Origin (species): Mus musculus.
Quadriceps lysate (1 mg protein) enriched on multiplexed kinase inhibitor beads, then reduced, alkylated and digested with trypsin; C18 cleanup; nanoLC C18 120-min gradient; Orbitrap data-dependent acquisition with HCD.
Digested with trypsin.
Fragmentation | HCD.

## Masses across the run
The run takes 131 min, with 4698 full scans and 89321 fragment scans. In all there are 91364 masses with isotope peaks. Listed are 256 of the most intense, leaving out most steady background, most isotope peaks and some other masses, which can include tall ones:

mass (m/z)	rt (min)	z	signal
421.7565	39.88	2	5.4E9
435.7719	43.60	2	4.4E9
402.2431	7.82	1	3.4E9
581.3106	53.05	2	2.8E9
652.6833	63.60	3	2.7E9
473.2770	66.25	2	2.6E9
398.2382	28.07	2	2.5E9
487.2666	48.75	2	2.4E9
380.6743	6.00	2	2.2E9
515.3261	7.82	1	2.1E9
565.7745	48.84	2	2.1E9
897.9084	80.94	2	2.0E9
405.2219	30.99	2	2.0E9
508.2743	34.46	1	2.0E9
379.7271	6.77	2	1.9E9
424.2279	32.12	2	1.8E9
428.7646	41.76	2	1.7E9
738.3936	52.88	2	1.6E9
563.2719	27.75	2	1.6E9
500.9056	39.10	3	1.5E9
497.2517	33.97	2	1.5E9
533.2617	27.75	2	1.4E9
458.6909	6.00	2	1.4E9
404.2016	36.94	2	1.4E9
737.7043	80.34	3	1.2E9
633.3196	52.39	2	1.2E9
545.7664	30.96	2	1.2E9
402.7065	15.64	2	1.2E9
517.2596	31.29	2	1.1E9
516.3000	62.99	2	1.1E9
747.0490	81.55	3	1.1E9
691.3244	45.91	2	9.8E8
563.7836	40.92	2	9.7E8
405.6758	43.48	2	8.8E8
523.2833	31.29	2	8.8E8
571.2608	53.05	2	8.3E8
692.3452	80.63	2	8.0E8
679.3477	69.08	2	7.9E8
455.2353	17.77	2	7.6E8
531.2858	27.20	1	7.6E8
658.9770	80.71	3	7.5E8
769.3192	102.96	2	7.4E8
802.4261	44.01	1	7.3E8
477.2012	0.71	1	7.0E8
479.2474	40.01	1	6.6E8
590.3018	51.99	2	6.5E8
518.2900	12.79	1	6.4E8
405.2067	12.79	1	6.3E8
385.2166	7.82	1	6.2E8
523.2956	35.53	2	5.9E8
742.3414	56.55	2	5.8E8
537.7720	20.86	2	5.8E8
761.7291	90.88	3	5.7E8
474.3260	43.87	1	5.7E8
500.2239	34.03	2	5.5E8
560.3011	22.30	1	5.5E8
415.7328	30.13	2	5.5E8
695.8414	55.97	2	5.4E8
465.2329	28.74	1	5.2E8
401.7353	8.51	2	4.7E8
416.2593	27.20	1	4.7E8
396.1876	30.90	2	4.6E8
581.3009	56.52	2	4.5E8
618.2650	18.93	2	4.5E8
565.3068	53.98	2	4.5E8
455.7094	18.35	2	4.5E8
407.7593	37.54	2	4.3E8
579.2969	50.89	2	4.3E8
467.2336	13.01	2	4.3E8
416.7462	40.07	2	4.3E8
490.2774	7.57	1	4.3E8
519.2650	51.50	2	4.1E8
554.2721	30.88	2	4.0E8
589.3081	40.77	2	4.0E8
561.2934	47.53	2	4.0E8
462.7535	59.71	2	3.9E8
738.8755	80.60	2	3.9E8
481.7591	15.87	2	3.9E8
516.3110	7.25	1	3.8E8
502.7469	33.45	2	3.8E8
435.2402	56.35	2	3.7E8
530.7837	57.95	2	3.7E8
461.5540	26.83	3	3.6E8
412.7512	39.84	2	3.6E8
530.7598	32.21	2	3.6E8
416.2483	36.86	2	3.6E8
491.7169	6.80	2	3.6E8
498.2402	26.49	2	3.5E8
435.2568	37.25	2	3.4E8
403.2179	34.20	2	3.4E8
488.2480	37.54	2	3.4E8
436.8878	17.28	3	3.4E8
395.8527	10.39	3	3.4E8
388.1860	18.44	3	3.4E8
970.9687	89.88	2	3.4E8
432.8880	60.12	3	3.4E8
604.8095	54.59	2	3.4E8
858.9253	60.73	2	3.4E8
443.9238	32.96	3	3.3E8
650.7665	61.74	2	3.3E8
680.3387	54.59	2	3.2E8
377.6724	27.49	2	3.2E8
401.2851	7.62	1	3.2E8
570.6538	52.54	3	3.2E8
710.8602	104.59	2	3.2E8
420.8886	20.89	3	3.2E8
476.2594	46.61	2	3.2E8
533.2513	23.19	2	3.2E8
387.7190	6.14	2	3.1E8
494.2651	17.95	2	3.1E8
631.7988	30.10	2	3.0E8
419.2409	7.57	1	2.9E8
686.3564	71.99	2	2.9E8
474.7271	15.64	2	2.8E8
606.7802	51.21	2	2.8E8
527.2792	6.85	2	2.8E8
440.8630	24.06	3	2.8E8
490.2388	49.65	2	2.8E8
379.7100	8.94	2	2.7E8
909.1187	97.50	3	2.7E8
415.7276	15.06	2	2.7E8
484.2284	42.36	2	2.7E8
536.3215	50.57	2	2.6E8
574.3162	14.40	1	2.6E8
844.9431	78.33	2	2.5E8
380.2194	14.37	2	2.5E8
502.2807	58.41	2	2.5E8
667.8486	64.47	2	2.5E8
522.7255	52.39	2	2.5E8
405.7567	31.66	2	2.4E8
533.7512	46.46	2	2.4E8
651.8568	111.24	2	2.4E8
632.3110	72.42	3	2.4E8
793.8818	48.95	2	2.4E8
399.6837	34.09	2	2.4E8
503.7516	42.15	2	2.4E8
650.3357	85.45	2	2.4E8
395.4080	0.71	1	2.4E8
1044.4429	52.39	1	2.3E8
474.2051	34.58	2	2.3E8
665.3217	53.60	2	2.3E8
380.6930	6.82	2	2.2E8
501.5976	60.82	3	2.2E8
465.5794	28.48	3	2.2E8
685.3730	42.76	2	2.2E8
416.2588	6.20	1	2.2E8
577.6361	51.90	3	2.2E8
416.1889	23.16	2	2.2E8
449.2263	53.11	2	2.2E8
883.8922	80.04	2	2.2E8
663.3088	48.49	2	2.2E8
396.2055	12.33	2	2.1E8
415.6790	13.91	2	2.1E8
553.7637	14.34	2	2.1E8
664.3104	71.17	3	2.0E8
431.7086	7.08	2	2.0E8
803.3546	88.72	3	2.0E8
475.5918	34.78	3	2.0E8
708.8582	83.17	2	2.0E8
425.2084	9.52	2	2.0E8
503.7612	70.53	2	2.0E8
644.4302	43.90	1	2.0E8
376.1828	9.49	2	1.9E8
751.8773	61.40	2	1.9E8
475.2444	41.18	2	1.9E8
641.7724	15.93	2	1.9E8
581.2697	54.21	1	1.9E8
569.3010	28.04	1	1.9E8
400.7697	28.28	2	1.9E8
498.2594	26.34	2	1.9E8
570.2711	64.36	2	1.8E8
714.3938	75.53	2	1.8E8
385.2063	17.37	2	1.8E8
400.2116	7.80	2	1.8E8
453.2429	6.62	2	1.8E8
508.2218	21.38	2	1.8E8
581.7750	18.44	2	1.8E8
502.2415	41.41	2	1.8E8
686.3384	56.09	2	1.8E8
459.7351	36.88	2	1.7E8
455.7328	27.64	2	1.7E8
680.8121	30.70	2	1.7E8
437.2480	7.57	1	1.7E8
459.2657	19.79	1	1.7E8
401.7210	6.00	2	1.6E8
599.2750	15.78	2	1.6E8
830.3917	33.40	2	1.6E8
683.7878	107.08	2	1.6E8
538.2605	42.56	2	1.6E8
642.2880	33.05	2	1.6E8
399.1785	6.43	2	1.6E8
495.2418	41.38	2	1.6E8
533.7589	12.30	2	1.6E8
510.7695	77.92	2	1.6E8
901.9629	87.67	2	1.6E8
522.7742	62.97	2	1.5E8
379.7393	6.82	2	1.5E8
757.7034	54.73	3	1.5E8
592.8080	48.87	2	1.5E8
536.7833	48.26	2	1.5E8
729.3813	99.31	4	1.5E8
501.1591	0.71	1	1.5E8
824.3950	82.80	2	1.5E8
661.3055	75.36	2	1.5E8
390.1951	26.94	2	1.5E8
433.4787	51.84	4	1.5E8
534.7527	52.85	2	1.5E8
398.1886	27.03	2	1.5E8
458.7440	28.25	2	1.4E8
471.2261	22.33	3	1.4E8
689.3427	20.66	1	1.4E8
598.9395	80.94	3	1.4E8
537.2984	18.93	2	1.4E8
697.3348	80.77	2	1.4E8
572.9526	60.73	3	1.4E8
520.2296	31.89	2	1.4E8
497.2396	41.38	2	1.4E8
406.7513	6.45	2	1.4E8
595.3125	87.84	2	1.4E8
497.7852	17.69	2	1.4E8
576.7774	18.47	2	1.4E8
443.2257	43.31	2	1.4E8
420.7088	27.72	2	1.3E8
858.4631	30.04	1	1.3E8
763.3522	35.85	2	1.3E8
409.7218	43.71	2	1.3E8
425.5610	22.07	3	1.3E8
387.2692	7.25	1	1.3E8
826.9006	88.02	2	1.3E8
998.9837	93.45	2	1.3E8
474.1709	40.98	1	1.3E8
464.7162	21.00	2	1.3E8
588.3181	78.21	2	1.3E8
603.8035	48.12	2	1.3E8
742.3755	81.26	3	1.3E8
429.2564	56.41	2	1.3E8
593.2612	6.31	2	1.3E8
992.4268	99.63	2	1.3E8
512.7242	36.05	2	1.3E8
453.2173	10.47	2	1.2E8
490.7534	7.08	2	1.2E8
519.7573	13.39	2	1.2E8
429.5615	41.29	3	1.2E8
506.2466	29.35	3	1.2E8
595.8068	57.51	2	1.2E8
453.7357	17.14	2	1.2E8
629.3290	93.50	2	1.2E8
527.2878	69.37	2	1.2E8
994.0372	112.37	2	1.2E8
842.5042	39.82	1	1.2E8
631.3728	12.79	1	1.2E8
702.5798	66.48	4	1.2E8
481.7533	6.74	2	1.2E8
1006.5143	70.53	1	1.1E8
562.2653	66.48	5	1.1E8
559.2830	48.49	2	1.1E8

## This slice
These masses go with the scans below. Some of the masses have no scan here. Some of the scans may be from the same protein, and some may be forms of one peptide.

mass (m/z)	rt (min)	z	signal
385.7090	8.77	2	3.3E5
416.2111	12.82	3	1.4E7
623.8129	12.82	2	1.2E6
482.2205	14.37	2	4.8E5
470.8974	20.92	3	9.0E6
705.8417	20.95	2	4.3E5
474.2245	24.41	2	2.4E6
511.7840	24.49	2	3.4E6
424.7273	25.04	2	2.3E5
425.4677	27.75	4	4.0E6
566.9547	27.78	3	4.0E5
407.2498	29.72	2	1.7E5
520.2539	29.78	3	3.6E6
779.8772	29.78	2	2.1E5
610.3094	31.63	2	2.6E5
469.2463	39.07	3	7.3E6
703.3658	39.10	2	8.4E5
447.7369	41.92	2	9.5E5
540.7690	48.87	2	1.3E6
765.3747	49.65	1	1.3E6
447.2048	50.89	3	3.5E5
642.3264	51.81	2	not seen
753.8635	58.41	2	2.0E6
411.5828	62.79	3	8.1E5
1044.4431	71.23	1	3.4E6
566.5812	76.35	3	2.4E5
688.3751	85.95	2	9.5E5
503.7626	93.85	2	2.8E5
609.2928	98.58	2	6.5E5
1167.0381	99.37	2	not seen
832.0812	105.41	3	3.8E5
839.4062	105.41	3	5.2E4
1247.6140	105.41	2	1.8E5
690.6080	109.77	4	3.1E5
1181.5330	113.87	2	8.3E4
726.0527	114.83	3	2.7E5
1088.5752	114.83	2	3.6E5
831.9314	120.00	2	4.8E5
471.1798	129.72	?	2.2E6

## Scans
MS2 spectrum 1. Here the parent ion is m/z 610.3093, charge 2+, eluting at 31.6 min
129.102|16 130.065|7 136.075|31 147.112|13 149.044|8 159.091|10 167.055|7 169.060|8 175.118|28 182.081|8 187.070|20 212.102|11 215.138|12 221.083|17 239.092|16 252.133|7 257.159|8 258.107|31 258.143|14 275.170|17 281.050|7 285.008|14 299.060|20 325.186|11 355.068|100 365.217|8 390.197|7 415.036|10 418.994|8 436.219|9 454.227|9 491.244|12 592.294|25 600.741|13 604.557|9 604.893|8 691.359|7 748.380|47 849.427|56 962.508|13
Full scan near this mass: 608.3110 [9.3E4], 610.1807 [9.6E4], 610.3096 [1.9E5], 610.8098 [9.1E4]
What each peak is:
ion	m/z
y(1) +K	147.112
y(2) +Q	275.170
y(3) +D	390.197
y(4) +T	491.244
y(5) +T	592.294
y(6) +V	691.359
y(7) +G	748.380
y(8) +T	849.427
y(9) +L	962.508
b(2) +EG	187.070
b(3) +A	258.107
y(1)-H2O	129.102
y(2)-H2O	257.159
y(2)-NH3	258.143
b(2)-H2O	169.060
b(5)-H2O	454.227
int. LT	215.138
Match: EGALTGVTTDQK (0.99)
From: Titin (Ttn, A2ASS6)

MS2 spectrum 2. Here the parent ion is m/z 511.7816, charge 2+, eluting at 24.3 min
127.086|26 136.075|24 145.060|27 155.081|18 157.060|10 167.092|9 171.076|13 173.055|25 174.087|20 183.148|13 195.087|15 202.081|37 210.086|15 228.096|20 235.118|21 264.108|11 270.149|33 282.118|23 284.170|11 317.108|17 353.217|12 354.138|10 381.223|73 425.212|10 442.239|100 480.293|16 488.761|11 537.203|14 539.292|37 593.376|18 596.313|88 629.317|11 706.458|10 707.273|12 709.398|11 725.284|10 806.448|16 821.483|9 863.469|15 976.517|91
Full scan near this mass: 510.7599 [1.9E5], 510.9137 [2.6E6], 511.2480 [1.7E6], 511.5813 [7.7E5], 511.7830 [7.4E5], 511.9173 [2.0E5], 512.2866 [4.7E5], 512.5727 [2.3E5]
What each peak is:
ion	m/z
y(2) +HK	284.170
y(3) +P	381.223
y(4) +V	480.293
y(5) +I	593.376
y(6) +I	706.458
y(7) +D	821.483
b(2) +NS	202.081
b(3) +D	317.108
a(2)	174.087
Match: NSDIIVPHK (0.99)
From: Titin (Ttn, A2ASS6)

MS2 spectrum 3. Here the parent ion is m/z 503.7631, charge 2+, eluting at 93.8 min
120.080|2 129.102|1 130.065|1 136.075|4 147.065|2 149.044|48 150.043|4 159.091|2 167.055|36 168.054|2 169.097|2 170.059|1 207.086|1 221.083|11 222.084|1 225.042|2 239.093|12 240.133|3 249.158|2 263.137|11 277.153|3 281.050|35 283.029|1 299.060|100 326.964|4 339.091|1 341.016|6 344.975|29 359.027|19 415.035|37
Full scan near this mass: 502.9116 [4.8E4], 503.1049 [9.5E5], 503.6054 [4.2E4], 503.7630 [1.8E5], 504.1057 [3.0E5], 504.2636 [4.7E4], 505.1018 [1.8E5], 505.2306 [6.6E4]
What each peak is: none made
Match: unassigned

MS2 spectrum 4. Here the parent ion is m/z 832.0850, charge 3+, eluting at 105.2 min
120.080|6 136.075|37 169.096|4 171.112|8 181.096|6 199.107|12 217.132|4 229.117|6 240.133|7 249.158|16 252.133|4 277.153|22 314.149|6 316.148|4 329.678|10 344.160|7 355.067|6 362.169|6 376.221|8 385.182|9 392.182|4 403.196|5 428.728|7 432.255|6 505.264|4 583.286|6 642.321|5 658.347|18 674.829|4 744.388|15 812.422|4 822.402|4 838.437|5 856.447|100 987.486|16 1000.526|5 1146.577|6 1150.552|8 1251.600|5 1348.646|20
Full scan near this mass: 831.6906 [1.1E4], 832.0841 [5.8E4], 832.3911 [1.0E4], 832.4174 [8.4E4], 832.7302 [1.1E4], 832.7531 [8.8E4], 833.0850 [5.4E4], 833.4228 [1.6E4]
What each peak is:
ion	m/z
y(4)	432.255
y(6) +PE	658.347
y(6)++	329.678
y(8) +PT	856.447
y(8)++	428.728
y(9) +M	987.486
y(10) +Y	1150.552
y(11) +T	1251.600
y(12) +P	1348.646
y(12)++	674.829
b(2) +LY	277.153
b(3) +V	376.221
b(4) +E	505.264
b(7) +PAA	744.388
b(11)	1146.577
y(8)-H2O	838.437
a(2)	249.158
int. PA	169.096
int. AV	171.112
int. PT-H2O	181.096
int. PT	199.107
int. VE	229.117
int. PAA	240.133
int. PTY-H2O	344.160
int. PTY	362.169
int. YVE	392.182
int. APFS	403.196
imm. F	120.080
imm. Y	136.075
Match: LYVEPAAPFSAPTYMPTPEAVSR (0.90)
From: Titin (Ttn, A2ASS6)

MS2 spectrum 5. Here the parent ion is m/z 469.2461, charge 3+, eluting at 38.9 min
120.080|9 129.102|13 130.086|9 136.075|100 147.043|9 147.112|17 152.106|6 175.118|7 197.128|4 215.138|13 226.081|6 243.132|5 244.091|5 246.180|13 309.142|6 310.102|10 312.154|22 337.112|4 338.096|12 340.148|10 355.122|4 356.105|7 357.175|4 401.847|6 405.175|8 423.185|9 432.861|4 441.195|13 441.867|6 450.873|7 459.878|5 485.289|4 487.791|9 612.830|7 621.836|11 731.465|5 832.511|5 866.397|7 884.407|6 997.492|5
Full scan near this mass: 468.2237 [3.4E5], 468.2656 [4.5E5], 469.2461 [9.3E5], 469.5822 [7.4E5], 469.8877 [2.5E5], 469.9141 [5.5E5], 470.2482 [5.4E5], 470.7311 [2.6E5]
What each peak is:
ion	m/z
y(1) +K	147.112
y(2) +V	246.180
y(7)	731.465
y(8) +T	832.511
y(9)++ +H	485.289
y(12)++ +GTD	621.836
y(1)-H2O	129.102
y(1)-NH3	130.086
y(12)-H2O++	612.830
int. TL-H2O	197.128
int. TL	215.138
imm. Y	136.075
Match: YGTDHTSATLIVK (0.99)
From: Titin (Ttn, A2ASS6)

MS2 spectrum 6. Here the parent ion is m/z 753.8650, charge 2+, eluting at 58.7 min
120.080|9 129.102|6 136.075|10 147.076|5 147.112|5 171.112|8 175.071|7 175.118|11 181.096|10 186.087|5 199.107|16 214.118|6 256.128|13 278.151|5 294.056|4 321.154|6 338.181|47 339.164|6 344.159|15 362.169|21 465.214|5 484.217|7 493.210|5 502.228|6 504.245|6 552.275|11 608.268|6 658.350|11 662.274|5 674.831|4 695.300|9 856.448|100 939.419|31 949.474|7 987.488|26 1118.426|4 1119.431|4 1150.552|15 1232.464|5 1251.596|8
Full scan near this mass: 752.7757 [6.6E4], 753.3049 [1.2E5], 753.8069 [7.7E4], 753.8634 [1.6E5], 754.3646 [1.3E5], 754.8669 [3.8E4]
Compared with scan 4, this peptide measures about 987.52 Da lighter. Shared peaks include scan 4's y(6), y(8), y(9), y(10), y(11) and y(12)++.
What each peak is:
ion	m/z
y(1) +R	175.118
y(6)	658.350
y(8) +PT	856.448
y(9) +M	987.488
y(10) +Y	1150.552
y(11) +T	1251.596
y(12)++ +P	674.831
b(3) +SAP	256.128
b(4)-H2O	339.164
b(5)-H2O	502.228
int. AV	171.112
int. PT-H2O	181.096
int. PT	199.107
int. PTY-H2O	344.159
int. PTY	362.169
int. PTYM	493.210
imm. Y	136.075
Match: SAPTYMPTPEAVSR (0.99)
From: Titin (Ttn, A2ASS6)

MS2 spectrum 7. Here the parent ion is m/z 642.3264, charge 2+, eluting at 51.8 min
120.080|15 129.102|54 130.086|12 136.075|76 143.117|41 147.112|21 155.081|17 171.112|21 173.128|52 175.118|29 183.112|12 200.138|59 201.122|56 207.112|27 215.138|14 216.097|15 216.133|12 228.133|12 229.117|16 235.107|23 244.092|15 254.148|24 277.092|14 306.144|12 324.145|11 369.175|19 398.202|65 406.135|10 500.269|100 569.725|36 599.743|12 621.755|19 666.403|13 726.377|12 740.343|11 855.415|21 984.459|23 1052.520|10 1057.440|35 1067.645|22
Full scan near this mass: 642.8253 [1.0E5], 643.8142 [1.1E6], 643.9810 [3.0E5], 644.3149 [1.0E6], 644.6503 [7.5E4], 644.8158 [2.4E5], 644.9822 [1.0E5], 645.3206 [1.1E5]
What each peak is:
ion	m/z
y(1) +K	147.112
y(4) +PD[-18.0106]G	398.202
y(7) +SQL	726.377
y(8) +E	855.415
y(9) +E	984.459
b(2) +SL	201.122
y(1)-H2O	129.102
y(1)-NH3	130.086
b(2)-H2O	183.112
a(2)	173.128
Match: SLVEESQLPD[-18.0106]GK (0.85)
From: Titin (Ttn, A2ASS6)

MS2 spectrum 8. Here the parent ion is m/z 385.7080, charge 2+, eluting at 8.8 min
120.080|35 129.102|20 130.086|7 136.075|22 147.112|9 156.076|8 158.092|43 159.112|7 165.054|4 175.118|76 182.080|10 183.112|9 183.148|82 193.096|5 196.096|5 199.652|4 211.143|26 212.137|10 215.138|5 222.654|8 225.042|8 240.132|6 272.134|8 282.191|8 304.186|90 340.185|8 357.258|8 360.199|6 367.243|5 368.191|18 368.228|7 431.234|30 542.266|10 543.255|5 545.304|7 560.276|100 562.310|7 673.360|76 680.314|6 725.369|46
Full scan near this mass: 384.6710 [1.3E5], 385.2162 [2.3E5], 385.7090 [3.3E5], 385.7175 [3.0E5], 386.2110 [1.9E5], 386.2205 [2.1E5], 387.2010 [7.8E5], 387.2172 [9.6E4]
What each peak is:
ion	m/z
y(1) +R	175.118
y(3) +AN	360.199
y(4) +A	431.234
y(5) +E	560.276
y(6) +L	673.360
b(2) +PL	211.143
b(3) +E	340.185
y(1)-NH3	158.092
y(2)-NH3	272.134
y(5)-H2O	542.266
y(5)-NH3	543.255
a(2)	183.148
Match: PLEAANR (0.99)
From: Titin (Ttn, A2ASS6)

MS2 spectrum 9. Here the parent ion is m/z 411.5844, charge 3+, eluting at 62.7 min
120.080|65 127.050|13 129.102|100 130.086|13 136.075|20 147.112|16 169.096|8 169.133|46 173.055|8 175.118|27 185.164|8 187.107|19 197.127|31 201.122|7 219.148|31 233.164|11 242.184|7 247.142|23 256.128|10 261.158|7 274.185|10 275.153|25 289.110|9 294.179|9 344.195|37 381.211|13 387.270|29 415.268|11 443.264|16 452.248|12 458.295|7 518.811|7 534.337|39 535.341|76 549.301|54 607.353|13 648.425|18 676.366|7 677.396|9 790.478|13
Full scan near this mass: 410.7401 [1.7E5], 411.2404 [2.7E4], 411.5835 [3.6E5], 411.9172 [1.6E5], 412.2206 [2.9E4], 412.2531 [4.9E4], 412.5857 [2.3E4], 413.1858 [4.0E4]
What each peak is:
ion	m/z
y(1) +K	147.112
y(2) +F	294.179
y(3) +S	381.211
y(4) +A	452.248
y(5) +P	549.301
y(5)++	275.153
y(6) +K	677.396
y(7) +L	790.478
y(9)++ +FV	518.811
b(2) +PV	197.127
b(3) +F	344.195
b(4) +V	443.264
y(1)-H2O	129.102
y(1)-NH3	130.086
a(2)	169.133
a(4)	415.268
int. PA	169.096
int. VF-CO	219.148
int. LK	242.184
int. VF	247.142
int. PAS	256.128
imm. F	120.080
Match: PVFVLKPASFK (0.99)
From: Titin (Ttn, A2ASS6)

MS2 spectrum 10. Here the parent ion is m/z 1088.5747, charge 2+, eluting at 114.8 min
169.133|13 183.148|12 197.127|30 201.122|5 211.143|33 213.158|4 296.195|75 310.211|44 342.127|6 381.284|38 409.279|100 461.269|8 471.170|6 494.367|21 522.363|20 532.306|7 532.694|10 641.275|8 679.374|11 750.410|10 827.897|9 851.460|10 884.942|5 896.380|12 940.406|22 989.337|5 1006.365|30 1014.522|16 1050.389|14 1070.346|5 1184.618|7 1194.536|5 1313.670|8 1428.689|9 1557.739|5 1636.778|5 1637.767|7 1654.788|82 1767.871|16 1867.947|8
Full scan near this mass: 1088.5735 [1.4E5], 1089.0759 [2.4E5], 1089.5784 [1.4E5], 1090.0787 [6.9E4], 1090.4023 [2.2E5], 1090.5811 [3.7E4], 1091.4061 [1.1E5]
What each peak is:
ion	m/z
y(4)	461.269
y(5) +A	532.306
y(6) +F	679.374
y(7) +A	750.410
y(8) +T	851.460
y(9) +Y	1014.522
y(11) +GI	1184.618
y(12) +E	1313.670
y(13) +D	1428.689
y(14) +E	1557.739
y(15) +P	1654.788
y(15)++	827.897
y(16) +L	1767.871
b(2) +IP	211.143
b(3) +V	310.211
b(4) +V	409.279
b(5) +L	522.363
y(15)-H2O	1636.778
y(15)-NH3	1637.767
a(2)	183.148
a(4)	381.284
a(5)	494.367
int. PV-CO	169.133
int. PV	197.127
int. VL	213.158
int. PVV	296.195
int. PED	342.127
int. PEDE	471.170
int. PEDEGI	641.275
Match: IPVVLPEDEGIYTAFASNIK (0.99)
From: Titin (Ttn, A2ASS6)

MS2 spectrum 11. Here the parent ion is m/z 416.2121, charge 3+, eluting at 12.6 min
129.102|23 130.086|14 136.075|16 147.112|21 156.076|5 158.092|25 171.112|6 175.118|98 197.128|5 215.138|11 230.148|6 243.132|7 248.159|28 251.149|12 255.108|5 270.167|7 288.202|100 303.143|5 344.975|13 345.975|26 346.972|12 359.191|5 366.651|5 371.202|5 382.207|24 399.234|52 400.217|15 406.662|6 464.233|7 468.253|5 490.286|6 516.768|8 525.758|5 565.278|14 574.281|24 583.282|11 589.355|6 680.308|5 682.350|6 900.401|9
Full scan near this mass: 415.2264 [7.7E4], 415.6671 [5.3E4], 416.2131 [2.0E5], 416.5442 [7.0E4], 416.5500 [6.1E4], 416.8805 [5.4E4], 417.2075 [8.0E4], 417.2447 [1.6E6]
What each peak is:
ion	m/z
y(1) +K	147.112
y(2) +T	248.159
y(4) +SE	464.233
y(5) +T	565.278
y(6) +D	680.308
y(9)++ +RPV	516.768
y(10)++ +D	574.281
b(3) +VDR	371.202
b(4) +P	468.253
b(6) +VD	682.350
y(1)-H2O	129.102
y(1)-NH3	130.086
y(2)-H2O	230.148
y(3)-H2O	359.191
Match: VDRPVDTSETK (0.99)
From: Titin (Ttn, A2ASS6)

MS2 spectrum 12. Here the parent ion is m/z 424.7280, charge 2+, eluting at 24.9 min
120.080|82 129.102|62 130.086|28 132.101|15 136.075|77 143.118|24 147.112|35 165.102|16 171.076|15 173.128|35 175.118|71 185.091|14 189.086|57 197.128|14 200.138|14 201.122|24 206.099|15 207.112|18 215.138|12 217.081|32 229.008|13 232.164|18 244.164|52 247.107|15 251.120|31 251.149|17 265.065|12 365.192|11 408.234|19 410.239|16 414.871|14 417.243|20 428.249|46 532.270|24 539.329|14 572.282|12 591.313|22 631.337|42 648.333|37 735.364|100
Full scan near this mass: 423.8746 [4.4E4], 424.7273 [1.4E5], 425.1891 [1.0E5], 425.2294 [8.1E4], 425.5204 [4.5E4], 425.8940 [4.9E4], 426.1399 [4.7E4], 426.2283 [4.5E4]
What each peak is:
ion	m/z
y(1) +K	147.112
y(2) +P	244.164
y(4) +PS	428.249
y(5) +Y	591.313
y(6) +G	648.333
y(7) +S	735.364
b(2) +IS	201.122
y(1)-H2O	129.102
y(1)-NH3	130.086
y(4)-H2O	410.239
a(2)	173.128
imm. Y	136.075
Match: ISGYPSPK (0.99)
From: Titin (Ttn, A2ASS6)

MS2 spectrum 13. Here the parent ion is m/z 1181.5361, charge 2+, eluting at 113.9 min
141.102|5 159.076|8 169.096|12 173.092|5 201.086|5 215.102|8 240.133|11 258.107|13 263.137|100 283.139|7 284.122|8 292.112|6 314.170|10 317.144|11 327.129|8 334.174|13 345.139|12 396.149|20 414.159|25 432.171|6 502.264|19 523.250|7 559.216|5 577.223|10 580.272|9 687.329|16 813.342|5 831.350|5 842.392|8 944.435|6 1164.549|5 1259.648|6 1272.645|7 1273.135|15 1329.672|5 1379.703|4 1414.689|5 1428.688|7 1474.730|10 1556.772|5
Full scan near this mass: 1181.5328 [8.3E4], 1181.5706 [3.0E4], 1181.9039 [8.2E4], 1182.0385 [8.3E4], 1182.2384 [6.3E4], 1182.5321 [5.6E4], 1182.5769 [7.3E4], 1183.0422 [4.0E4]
What each peak is:
ion	m/z
y(2) +PF	263.137
y(3) +A	334.174
y(5) +PA	502.264
y(9)	842.392
b(2) +DV	215.102
b(3) +V	314.170
b(8)-H2O	831.350
b(9)-H2O	944.435
int. PAA	240.133
int. AGPG	283.139
int. PGE	284.122
int. PGEPAA	523.250
Match: DVVMTDTSITEEQAGPGEPAAPF (0.90)
From: Titin (Ttn, A2ASS6)

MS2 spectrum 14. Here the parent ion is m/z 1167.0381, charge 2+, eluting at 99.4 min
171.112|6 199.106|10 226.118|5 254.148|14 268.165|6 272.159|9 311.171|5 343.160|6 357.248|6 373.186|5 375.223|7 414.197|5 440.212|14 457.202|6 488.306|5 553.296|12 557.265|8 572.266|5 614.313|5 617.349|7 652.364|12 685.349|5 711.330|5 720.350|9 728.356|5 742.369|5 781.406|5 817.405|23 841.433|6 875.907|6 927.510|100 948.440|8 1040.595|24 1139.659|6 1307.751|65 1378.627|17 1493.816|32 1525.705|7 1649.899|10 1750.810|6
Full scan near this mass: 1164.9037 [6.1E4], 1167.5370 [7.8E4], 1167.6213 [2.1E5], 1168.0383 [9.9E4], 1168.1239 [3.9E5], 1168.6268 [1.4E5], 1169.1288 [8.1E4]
What each peak is:
ion	m/z
y(6)	720.350
y(7) +P	817.405
y(8) +M	948.440
y(12)	1378.627
y(13) +F	1525.705
y(15) +PQ	1750.810
y(15)++	875.907
Match: AEPTPSPQFPFADMPPPDTYK (0.90)
From: Titin (Ttn, A2ASS6)
Probably co-isolated: ISAINDAGVGEPAVIPNVEIVEK/2 at m/z 1167.62, with b(3) 272.159, y(3) 375.223, y(4) 488.306, b(6) 614.313, y(5) 617.349, b(7) 685.349, b(8) 742.369, b(9) 841.433, y(8) 927.510, y(9) 1040.595, y(10) 1139.659, y(12) 1307.751, y(14) 1493.816, y(16) 1649.899

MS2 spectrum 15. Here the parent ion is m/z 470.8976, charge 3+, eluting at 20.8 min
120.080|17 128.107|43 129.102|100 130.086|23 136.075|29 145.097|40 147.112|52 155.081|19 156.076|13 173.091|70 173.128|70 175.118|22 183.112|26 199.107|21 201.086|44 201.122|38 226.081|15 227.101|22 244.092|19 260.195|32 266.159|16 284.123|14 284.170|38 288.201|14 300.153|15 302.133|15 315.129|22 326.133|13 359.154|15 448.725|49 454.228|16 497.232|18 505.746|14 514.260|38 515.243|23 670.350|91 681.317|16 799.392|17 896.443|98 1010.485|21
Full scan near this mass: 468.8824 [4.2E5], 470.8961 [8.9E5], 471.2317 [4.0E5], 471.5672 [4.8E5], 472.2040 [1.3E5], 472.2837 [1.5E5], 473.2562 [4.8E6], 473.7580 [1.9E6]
What each peak is:
ion	m/z
y(1) +K	147.112
y(2) +H	284.170
y(4) +TE	514.260
y(6) +GV	670.350
y(7) +E	799.392
y(8) +P	896.443
y(8)++	448.725
y(9) +N	1010.485
y(9)++	505.746
b(2) +VT	201.122
b(5) +AEN	515.243
y(1)-H2O	129.102
y(1)-NH3	130.086
y(2)-H2O	266.159
b(2)-H2O	183.112
b(5)-H2O	497.232
a(2)	173.128
int. TA-CO	145.097
int. TA-H2O	155.081
int. TA	173.091
int. PE-CO	199.107
int. AE	201.086
int. EN-H2O	226.081
int. PE	227.101
int. EN	244.092
int. PEG	284.123
int. TAE	302.133
int. AEN	315.129
Match: VTAENPEGVTEHK (0.99)
From: Titin (Ttn, A2ASS6)

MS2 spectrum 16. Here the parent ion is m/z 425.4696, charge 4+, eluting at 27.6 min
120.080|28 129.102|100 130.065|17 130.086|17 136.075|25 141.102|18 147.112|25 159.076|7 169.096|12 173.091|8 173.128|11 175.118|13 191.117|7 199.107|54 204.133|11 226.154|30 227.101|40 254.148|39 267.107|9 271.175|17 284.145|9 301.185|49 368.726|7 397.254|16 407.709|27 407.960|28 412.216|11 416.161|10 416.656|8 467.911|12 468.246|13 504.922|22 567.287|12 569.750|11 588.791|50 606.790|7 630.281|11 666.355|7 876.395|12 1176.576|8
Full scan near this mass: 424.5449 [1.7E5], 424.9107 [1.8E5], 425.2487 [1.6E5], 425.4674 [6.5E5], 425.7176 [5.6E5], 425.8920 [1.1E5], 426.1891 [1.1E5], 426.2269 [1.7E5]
What each peak is:
ion	m/z
y(1) +K	147.112
y(2) +G	204.133
y(3) +P	301.185
y(5) +HE	567.287
y(5)++	284.145
y(6) +V	666.355
y(10)	1176.576
y(10)++	588.791
y(12)+++ +PK	467.911
y(14)++++ +PE	407.709
b(2) +AP	169.096
y(1)-H2O	129.102
y(1)-NH3	130.086
y(4)-H2O	412.216
a(2)	141.102
imm. F	120.080
y(14)++++ isotope	407.960
y(12)+++ isotope	468.246
Match: APEPKPEFHVHEPGK (0.99)
From: Titin (Ttn, A2ASS6)

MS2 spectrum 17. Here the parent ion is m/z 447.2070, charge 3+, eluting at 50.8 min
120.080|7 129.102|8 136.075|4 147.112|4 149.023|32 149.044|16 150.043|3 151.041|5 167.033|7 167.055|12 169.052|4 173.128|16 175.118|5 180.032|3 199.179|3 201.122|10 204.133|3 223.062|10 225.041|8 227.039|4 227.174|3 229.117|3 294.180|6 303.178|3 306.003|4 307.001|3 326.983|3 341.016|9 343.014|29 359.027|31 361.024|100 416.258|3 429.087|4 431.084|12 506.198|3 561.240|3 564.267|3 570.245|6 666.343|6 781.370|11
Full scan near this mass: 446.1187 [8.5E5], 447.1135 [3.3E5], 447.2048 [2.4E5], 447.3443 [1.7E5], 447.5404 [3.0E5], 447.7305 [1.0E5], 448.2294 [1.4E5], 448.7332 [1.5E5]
What each peak is: none made
Match: not identified

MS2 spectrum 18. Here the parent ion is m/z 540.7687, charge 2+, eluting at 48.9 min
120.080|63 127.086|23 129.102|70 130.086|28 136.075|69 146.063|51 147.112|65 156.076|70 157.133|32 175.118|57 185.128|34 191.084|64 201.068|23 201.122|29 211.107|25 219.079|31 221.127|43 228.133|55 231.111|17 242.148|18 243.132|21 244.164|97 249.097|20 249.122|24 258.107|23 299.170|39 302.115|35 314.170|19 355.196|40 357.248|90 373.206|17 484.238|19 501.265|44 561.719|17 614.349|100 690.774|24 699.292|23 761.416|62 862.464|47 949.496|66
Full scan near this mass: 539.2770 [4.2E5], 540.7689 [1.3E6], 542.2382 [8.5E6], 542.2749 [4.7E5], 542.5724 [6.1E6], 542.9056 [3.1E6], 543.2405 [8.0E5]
What each peak is:
ion	m/z
y(1) +K	147.112
y(2) +P	244.164
y(3) +E	373.206
y(4) +Q	501.265
y(5) +I	614.349
y(6) +F	761.416
y(7) +T	862.464
y(8) +S	949.496
b(2) +MS	219.079
y(1)-H2O	129.102
y(1)-NH3	130.086
y(3)-H2O	355.196
y(4)-NH3	484.238
b(2)-H2O	201.068
b(3)-H2O	302.115
a(2)	191.084
int. TF-CO	221.127
int. TF-H2O	231.111
int. IQ	242.148
int. TF	249.122
int. QE	258.107
imm. F	120.080
Match: MSTFIQEPK (0.99)
From: Titin (Ttn, A2ASS6)

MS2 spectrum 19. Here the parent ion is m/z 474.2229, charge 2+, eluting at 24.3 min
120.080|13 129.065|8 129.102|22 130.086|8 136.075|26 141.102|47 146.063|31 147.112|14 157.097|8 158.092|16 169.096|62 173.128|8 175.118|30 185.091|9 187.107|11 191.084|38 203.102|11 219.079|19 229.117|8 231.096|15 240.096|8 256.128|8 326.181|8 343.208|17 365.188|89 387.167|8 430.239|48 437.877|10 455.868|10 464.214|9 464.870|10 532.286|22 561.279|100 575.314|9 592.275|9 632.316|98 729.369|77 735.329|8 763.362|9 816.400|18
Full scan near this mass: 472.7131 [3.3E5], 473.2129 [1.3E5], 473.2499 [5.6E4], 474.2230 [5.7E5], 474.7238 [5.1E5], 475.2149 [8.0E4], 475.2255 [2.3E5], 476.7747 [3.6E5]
What each peak is:
ion	m/z
y(1) +R	175.118
y(3) +PA	343.208
y(4) +S	430.239
y(5) +M	561.279
y(6) +A	632.316
y(7) +P	729.369
y(7)++	365.188
y(8) +S	816.400
b(2) +MS	219.079
b(4) +PA	387.167
y(1)-NH3	158.092
y(3)-NH3	326.181
a(2)	191.084
int. PA-CO	141.102
int. SP-CO	157.097
int. PA	169.096
int. SP	185.091
int. SPA	256.128
Match: MSPAMSPAR (0.99)
From: Titin (Ttn, A2ASS6)

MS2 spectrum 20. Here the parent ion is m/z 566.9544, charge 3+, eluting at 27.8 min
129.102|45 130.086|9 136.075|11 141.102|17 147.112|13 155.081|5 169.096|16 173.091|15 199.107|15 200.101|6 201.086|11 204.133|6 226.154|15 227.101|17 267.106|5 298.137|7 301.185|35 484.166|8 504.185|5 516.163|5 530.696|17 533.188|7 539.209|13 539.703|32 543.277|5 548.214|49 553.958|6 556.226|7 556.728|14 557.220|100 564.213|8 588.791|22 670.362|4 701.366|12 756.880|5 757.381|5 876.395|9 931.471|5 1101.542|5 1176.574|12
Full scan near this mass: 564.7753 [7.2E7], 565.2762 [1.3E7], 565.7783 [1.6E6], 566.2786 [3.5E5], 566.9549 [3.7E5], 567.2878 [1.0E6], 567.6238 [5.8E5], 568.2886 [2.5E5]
Same neutral mass as scan 16, in a different charge state and at about the same time. The peaks in common include scan 16's b(2), y(1), y(2), y(3), y(10) and y(10)++.
What each peak is:
ion	m/z
y(1) +K	147.112
y(2) +G	204.133
y(3) +P	301.185
y(10)	1176.574
y(10)++	588.791
y(12)++ +PK	701.366
y(14)+++ +PE	543.277
b(2) +AP	169.096
b(3) +E	298.137
y(1)-H2O	129.102
y(1)-NH3	130.086
y(13)-H2O++	756.880
a(2)	141.102
y(13)-H2O++ isotope	757.381
Match: APEPKPEFHVHEPGK (0.90)
From: Titin (Ttn, A2ASS6)

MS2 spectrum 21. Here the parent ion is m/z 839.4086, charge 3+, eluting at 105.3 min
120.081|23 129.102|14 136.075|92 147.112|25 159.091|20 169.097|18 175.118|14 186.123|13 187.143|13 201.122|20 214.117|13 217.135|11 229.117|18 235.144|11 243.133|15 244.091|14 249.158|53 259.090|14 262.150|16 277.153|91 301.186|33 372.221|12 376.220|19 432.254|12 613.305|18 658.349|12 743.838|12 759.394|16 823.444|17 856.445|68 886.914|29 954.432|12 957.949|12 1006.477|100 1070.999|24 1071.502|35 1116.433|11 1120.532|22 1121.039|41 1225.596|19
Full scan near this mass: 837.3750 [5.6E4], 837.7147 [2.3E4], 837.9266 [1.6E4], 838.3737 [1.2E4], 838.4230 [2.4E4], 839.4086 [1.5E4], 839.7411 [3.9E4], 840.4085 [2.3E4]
What each peak is: none made
Match: unassigned

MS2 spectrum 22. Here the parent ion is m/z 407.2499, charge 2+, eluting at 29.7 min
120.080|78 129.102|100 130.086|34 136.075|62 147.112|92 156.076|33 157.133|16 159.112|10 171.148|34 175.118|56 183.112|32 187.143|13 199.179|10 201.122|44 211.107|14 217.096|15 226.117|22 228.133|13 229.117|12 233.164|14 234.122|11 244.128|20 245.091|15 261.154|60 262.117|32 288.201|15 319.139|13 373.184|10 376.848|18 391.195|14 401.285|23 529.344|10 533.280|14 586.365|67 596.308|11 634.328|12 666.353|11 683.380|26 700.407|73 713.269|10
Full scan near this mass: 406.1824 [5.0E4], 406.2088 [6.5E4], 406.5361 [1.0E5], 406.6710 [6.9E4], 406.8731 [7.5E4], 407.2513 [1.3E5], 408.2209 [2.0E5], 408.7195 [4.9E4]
What each peak is:
ion	m/z
y(1) +R	175.118
y(2) +I	288.201
y(3) +L	401.285
y(4) +Q	529.344
y(5) +G	586.365
y(6) +N	700.407
b(2) +LN	228.133
y(6)-NH3	683.380
b(2)-NH3	211.107
Match: LNGQLIR (0.99)
From: Titin (Ttn, A2ASS6) (or a close relative)

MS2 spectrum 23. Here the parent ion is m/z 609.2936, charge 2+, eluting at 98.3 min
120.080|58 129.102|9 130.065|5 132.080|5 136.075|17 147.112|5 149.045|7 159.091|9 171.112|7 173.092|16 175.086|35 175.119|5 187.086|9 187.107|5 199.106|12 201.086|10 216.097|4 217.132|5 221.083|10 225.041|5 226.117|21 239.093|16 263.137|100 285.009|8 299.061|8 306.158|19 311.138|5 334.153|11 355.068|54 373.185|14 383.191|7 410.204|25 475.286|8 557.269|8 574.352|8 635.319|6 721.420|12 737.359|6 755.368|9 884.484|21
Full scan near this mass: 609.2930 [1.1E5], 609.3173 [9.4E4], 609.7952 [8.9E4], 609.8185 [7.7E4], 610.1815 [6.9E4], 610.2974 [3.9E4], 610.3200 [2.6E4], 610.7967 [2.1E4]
What each peak is:
ion	m/z
y(2) +PF	263.137
y(3) +F	410.204
y(5) +PQ	635.319
b(2) +AE	201.086
a(2)	173.092
int. PQF	373.185
int. PTPS	383.191
int. PSPQF	557.269
imm. F	120.080
Match: AEPTPSPQFPF (0.65)
From: Titin (Ttn, A2ASS6), if the peptide is right

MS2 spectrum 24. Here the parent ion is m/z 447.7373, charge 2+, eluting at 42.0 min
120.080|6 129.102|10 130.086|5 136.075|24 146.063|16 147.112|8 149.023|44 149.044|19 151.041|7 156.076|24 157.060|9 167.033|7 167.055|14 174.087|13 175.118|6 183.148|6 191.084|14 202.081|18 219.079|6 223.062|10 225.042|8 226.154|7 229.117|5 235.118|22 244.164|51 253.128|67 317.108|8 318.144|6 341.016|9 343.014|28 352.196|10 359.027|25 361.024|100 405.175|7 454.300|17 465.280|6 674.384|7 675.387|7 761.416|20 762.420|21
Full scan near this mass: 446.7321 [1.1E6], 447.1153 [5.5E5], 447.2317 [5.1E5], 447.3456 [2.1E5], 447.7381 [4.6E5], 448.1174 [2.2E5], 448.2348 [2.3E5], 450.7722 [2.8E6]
Compared with scan 2, the neutral mass is about 128.09 Da lighter. Recurring here: scan 2's b(2) and b(3). Shifted by that mass: scan 2's y(2) to 156.076 (y(1) here), y(3) to 253.128 (y(2) here), y(4) to 352.196 (y(3) here), y(5) to 465.280 (y(4) here).
What each peak is:
ion	m/z
y(1) +H	156.076
y(2) +P	253.128
y(3) +V	352.196
y(4) +I	465.280
b(2) +NS	202.081
b(3) +D	317.108
y(2)-H2O	235.118
a(2)	174.087
Match: NSDIIVPH (0.99)
From: Titin (Ttn, A2ASS6)

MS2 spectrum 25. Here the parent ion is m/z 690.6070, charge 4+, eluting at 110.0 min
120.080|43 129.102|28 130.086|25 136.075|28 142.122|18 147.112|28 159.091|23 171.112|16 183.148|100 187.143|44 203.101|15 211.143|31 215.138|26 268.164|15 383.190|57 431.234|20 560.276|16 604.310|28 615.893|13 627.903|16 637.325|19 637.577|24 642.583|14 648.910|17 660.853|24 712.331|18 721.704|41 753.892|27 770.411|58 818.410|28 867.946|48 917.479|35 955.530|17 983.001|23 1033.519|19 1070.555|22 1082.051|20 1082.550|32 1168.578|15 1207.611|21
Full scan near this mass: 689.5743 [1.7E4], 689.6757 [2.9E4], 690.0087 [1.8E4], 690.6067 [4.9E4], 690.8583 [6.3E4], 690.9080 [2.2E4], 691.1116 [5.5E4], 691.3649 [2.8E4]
What each peak is:
ion	m/z
y(4)	431.234
y(5) +E	560.276
y(7) +PL	770.411
y(9) +GK	955.530
y(10) +D	1070.555
y(11) +H	1207.611
y(11)++	604.310
y(12)++ +L	660.853
y(13)++ +W	753.892
y(14)++ +E	818.410
y(15)++ +V	867.946
y(16)++ +V	917.479
y(17)++ +M	983.001
y(18)++ +T	1033.519
y(19)++ +P	1082.051
y(19)+++	721.704
b(2) +LT	215.138
a(2)	187.143
int. IG	171.112
int. PI-CO	183.148
int. PI	211.143
int. PIG	268.164
int. PIGD	383.190
imm. W	159.091
y(19)++ isotope	1082.550
Match: LTPIGDPTMVVEWLHDGKPLEAANR (0.99)
From: Titin (Ttn, A2ASS6)

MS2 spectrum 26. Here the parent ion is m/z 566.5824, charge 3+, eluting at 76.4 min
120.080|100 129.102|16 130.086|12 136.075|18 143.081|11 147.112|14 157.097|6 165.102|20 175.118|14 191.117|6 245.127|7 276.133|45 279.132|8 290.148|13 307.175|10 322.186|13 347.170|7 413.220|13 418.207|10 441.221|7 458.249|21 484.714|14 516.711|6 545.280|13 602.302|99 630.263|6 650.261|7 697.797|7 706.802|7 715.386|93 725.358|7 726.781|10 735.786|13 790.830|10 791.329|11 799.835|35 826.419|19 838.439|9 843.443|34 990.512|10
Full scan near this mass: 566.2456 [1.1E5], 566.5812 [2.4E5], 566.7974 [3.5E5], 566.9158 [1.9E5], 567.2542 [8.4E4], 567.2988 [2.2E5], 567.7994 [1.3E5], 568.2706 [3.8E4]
What each peak is:
ion	m/z
y(1) +K	147.112
y(11)++	650.261
y(12)++ +I	706.802
y(14)++ +GE	799.835
b(2) +VG	157.097
y(1)-NH3	130.086
y(12)-H2O++	697.797
y(14)-H2O++	790.830
a(2)	129.102
int. GFA	276.133
imm. F	120.080
imm. Y	136.075
y(14)-H2O++ isotope	791.329
Match: VGEIAPGFAYSEYEK, carrying a calcium ion in place of two protons (+37.947 Da) at an undetermined site (0.40)
From: Titin (Ttn, A2ASS6), if the peptide is right

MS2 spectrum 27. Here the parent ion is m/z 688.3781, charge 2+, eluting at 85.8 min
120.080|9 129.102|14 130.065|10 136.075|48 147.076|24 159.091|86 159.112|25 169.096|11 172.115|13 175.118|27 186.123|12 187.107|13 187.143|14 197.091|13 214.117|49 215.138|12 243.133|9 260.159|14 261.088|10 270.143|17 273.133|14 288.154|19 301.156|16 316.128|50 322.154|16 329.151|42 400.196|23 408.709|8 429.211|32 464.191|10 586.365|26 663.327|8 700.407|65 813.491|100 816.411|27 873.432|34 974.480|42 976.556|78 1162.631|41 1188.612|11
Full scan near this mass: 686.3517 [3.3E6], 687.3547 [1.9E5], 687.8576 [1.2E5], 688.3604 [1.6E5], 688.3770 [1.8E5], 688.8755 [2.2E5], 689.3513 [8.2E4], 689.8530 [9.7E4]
Relative to scan 22, this peptide measures about 562.26 Da heavier. The peaks in common include that scan's y(1), y(5) and y(6).
What each peak is:
ion	m/z
y(1) +R	175.118
y(5)	586.365
y(6) +N	700.407
y(7) +L	813.491
y(8) +Y	976.556
y(9) +W	1162.631
b(2) +VN	214.117
b(3) +W	400.196
b(2)-NH3	197.091
a(2)	186.123
int. NWY	464.191
imm. Y	136.075
imm. W	159.091
Match: VNWYLNGQLIR (0.99)
From: Titin (Ttn, A2ASS6)

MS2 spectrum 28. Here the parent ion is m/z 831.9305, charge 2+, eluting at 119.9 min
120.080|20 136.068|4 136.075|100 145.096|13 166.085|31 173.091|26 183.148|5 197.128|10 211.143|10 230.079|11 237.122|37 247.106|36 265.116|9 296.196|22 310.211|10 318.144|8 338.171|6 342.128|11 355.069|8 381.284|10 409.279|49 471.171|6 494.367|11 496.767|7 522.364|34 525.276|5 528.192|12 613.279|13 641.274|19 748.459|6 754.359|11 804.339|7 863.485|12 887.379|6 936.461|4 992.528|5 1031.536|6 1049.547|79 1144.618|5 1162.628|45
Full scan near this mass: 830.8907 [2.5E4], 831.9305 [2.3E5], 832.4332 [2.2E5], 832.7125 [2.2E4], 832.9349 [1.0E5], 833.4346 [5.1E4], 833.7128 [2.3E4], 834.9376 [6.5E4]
Against scan 10, the neutral mass is about 513.29 Da lighter. The peaks in common include that scan's b(2), b(3), b(4) and b(5). Shifted by that mass: scan 10's y(6) to 166.085 (y(1) here), y(7) to 237.122 (y(2) here), y(8) to 338.171 (y(3) here).
What each peak is:
ion	m/z
y(1) +F	166.085
y(2) +A	237.122
y(3) +T	338.171
b(2) +IP	211.143
b(3) +V	310.211
b(4) +V	409.279
b(5) +L	522.364
b(7) +PE	748.459
b(8) +D	863.485
b(9) +E	992.528
b(10) +G	1049.547
b(11) +I	1162.628
b(10)-H2O	1031.536
b(11)-H2O	1144.618
a(2)	183.148
a(4)	381.284
a(5)	494.367
int. TA-CO	145.096
int. TA	173.091
int. PV	197.128
int. YT-H2O	247.106
int. YT	265.116
int. PVV	296.196
int. PED	342.128
int. PEDE	471.171
int. PEDEG	528.192
int. PEDEGI	641.274
imm. F	120.080
imm. Y	136.075
Match: IPVVLPEDEGIYTAF (0.99)
From: Titin (Ttn, A2ASS6)

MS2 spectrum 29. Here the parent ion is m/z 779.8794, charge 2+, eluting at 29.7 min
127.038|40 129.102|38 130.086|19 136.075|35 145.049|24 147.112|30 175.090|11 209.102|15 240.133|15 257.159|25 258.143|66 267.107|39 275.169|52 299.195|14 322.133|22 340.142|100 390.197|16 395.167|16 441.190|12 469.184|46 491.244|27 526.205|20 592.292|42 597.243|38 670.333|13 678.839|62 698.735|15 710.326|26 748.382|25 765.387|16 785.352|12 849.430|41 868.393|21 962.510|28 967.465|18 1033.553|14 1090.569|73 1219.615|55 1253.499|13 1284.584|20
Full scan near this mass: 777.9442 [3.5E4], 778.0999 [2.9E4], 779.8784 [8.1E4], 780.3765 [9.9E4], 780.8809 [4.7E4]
Compared with scan 1, the neutral mass is about 339.14 Da heavier. Recurring here: that scan's y(1), y(2), y(3), y(4), y(5), y(7), y(8) and y(9). Moved by the same mass: that scan's b(2) to 526.205 (b(5) here), b(3) to 597.243 (b(6) here).
What each peak is:
ion	m/z
y(1) +K	147.112
y(2) +Q	275.169
y(3) +D	390.197
y(4) +T	491.244
y(5) +T	592.292
y(7) +GV	748.382
y(8) +T	849.430
y(9) +L	962.510
y(10) +A	1033.553
y(11) +G	1090.569
y(12) +E	1219.615
y(13)++ +H	678.839
b(3) +MAH	340.142
b(4) +E	469.184
b(5) +G	526.205
b(6) +A	597.243
b(7) +L	710.326
b(9) +TG	868.393
b(10) +V	967.465
b(13) +TTD	1284.584
y(1)-H2O	129.102
y(1)-NH3	130.086
y(2)-H2O	257.159
y(2)-NH3	258.143
b(3)-H2O	322.133
a(2)	175.090
a(4)	441.190
int. AH	209.102
int. HE	267.107
int. AHEG	395.167
Match: MAHEGALTGVTTDQK (0.99)
From: Titin (Ttn, A2ASS6)

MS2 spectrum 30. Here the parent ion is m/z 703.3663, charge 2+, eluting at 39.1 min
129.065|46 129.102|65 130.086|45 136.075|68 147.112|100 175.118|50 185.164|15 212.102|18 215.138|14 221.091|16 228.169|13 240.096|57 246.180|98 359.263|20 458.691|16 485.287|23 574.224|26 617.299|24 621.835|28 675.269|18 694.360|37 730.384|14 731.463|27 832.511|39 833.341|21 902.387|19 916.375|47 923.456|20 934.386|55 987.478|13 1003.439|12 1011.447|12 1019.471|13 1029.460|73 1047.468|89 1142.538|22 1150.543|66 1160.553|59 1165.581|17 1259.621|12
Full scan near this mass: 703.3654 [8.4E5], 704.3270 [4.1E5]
The same neutral mass as scan 5, at another charge and at about the same time. Recurring here: that scan's y(1), y(2), y(7), y(8), y(9)++ and y(12)++.
What each peak is:
ion	m/z
y(1) +K	147.112
y(2) +V	246.180
y(3) +I	359.263
y(7)	731.463
y(8) +T	832.511
y(9)++ +H	485.287
y(12)++ +GTD	621.835
b(2) +YG	221.091
b(5) +TDH	574.224
b(6) +T	675.269
b(8) +SA	833.341
b(9) +T	934.386
b(10) +L	1047.468
b(11) +I	1160.553
b(12) +V	1259.621
y(1)-H2O	129.102
y(1)-NH3	130.086
y(2)-H2O	228.169
b(9)-H2O	916.375
b(9)-H2O++	458.691
b(10)-H2O	1029.460
b(11)-H2O	1142.538
a(10)	1019.471
precursor-H2O++	694.360
int. TL	215.138
imm. Y	136.075
Match: YGTDHTSATLIVK (0.99)
From: Titin (Ttn, A2ASS6)

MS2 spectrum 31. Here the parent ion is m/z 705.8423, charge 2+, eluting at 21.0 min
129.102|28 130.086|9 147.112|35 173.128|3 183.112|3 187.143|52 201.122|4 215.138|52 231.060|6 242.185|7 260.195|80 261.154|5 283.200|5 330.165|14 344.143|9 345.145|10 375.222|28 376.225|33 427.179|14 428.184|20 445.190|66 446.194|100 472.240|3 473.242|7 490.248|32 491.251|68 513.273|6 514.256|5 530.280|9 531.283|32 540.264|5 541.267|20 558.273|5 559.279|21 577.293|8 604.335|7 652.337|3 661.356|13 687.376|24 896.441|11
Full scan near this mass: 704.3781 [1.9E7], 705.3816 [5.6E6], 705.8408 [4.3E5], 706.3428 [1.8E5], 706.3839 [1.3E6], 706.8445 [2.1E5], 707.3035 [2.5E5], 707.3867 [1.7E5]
Same neutral mass as scan 15, in a different charge state and at about the same time. The peaks in common include that scan's b(2), y(1), y(4) and y(8).
What each peak is:
ion	m/z
y(1) +K	147.112
y(4) +TEH	514.256
y(8)	896.441
b(2) +VT	201.122
y(1)-H2O	129.102
y(1)-NH3	130.086
y(6)-H2O	652.337
b(2)-H2O	183.112
a(2)	173.128
Match: VTAENPEGVTEHK (0.85)
From: Titin (Ttn, A2ASS6)

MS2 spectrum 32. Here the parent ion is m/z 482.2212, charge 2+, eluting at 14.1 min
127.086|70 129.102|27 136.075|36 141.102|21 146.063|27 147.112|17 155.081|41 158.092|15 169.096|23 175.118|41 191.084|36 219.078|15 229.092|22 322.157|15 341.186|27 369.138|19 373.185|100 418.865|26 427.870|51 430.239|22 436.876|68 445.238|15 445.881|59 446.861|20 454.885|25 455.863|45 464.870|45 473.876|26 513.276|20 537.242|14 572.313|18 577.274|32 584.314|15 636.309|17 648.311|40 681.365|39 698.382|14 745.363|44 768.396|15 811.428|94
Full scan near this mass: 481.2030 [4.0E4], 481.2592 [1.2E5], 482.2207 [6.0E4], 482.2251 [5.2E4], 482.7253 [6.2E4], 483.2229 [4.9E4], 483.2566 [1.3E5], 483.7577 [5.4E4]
Against scan 19, this peptide measures about 16.00 Da heavier. The peaks in common include that scan's b(2), y(1) and y(4). Shifted by that mass, divided by the ion's charge: scan 19's y(5) to 577.274, y(6) to 648.311, y(7) to 745.363, y(7)++ to 373.185.
What each peak is:
ion	m/z
y(1) +R	175.118
y(4) +SPA	430.239
y(5) +M[+15.9949]	577.274
y(6) +A	648.311
y(7) +P	745.363
y(7)++	373.185
b(2) +MS	219.078
y(1)-NH3	158.092
y(5)-CH4SO	513.276
y(6)-CH4SO	584.314
y(7)-CH4SO	681.365
y(7)-CH4SO++	341.186
y(8)-CH4SO	768.396
a(2)	191.084
Match: MSPAM[+15.9949]SPAR (0.99)
From: Titin (Ttn, A2ASS6)

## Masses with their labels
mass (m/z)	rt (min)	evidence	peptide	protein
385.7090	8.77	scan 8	PLEAANR	Ttn
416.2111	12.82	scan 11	VDRPVDTSETK	Ttn
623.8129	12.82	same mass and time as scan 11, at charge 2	VDRPVDTSETK	Ttn
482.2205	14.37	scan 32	MSPAM[+15.9949]SPAR	Ttn
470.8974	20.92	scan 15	VTAENPEGVTEHK	Ttn
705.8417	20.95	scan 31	VTAENPEGVTEHK	Ttn
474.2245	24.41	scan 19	MSPAMSPAR	Ttn
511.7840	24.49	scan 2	NSDIIVPHK	Ttn
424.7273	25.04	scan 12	ISGYPSPK	Ttn
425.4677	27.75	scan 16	APEPKPEFHVHEPGK	Ttn
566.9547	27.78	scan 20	APEPKPEFHVHEPGK	Ttn
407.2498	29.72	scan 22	LNGQLIR	Ttn (or a close relative)
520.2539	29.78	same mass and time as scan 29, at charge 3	MAHEGALTGVTTDQK	Ttn
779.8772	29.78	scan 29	MAHEGALTGVTTDQK	Ttn
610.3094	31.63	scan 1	EGALTGVTTDQK	Ttn
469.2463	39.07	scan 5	YGTDHTSATLIVK	Ttn
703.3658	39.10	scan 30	YGTDHTSATLIVK	Ttn
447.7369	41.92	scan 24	NSDIIVPH	Ttn
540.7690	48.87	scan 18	MSTFIQEPK	Ttn
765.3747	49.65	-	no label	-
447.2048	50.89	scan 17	no label	-
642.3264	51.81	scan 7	SLVEESQLPD[-18.0106]GK	Ttn
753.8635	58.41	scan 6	SAPTYMPTPEAVSR	Ttn
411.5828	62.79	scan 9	PVFVLKPASFK	Ttn
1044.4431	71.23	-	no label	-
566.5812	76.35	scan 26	VGEIAPGFAYSEYEK plus a calcium ion in place of two protons (+37.947 Da), site not determined (only a guess)	Ttn, if the peptide is right
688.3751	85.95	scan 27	VNWYLNGQLIR	Ttn
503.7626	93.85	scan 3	no label	-
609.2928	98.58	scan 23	AEPTPSPQFPF (uncertain)	Ttn, if the peptide is right
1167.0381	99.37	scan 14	AEPTPSPQFPFADMPPPDTYK	Ttn
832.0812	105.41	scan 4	LYVEPAAPFSAPTYMPTPEAVSR	Ttn
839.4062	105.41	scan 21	no label	-
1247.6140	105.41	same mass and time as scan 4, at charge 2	LYVEPAAPFSAPTYMPTPEAVSR	Ttn
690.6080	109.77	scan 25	LTPIGDPTMVVEWLHDGKPLEAANR	Ttn
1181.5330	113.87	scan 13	DVVMTDTSITEEQAGPGEPAAPF	Ttn
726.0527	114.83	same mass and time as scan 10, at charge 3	IPVVLPEDEGIYTAFASNIK	Ttn
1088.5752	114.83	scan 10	IPVVLPEDEGIYTAFASNIK	Ttn
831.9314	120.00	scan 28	IPVVLPEDEGIYTAF	Ttn
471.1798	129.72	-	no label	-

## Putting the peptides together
- Scans 1, 2, 4, 5, 6, 7, 8, 9, 10, 11, 12, 13, 14, 15, 16, 18, 19, 20, 22, 24, 25, 27, 28, 29, 30, 31 and 32: 23 peptides of Titin (Ttn, A2ASS6). These scans cover residues 874-894, 969-976, 1063-1085, 1195-1203, 1353-1372, 1381-1403, 1419-1427, 1463-1473, 1598-1606, 1732-1756, 1789-1801, 1805-1816, 1828-1842, 1878-1888, 1918-1930, 1948-1962 and 1970-1980 of its 35213 residues. 1 of the peptides could also come from a close relative. Scans 23 and 26 may belong here too.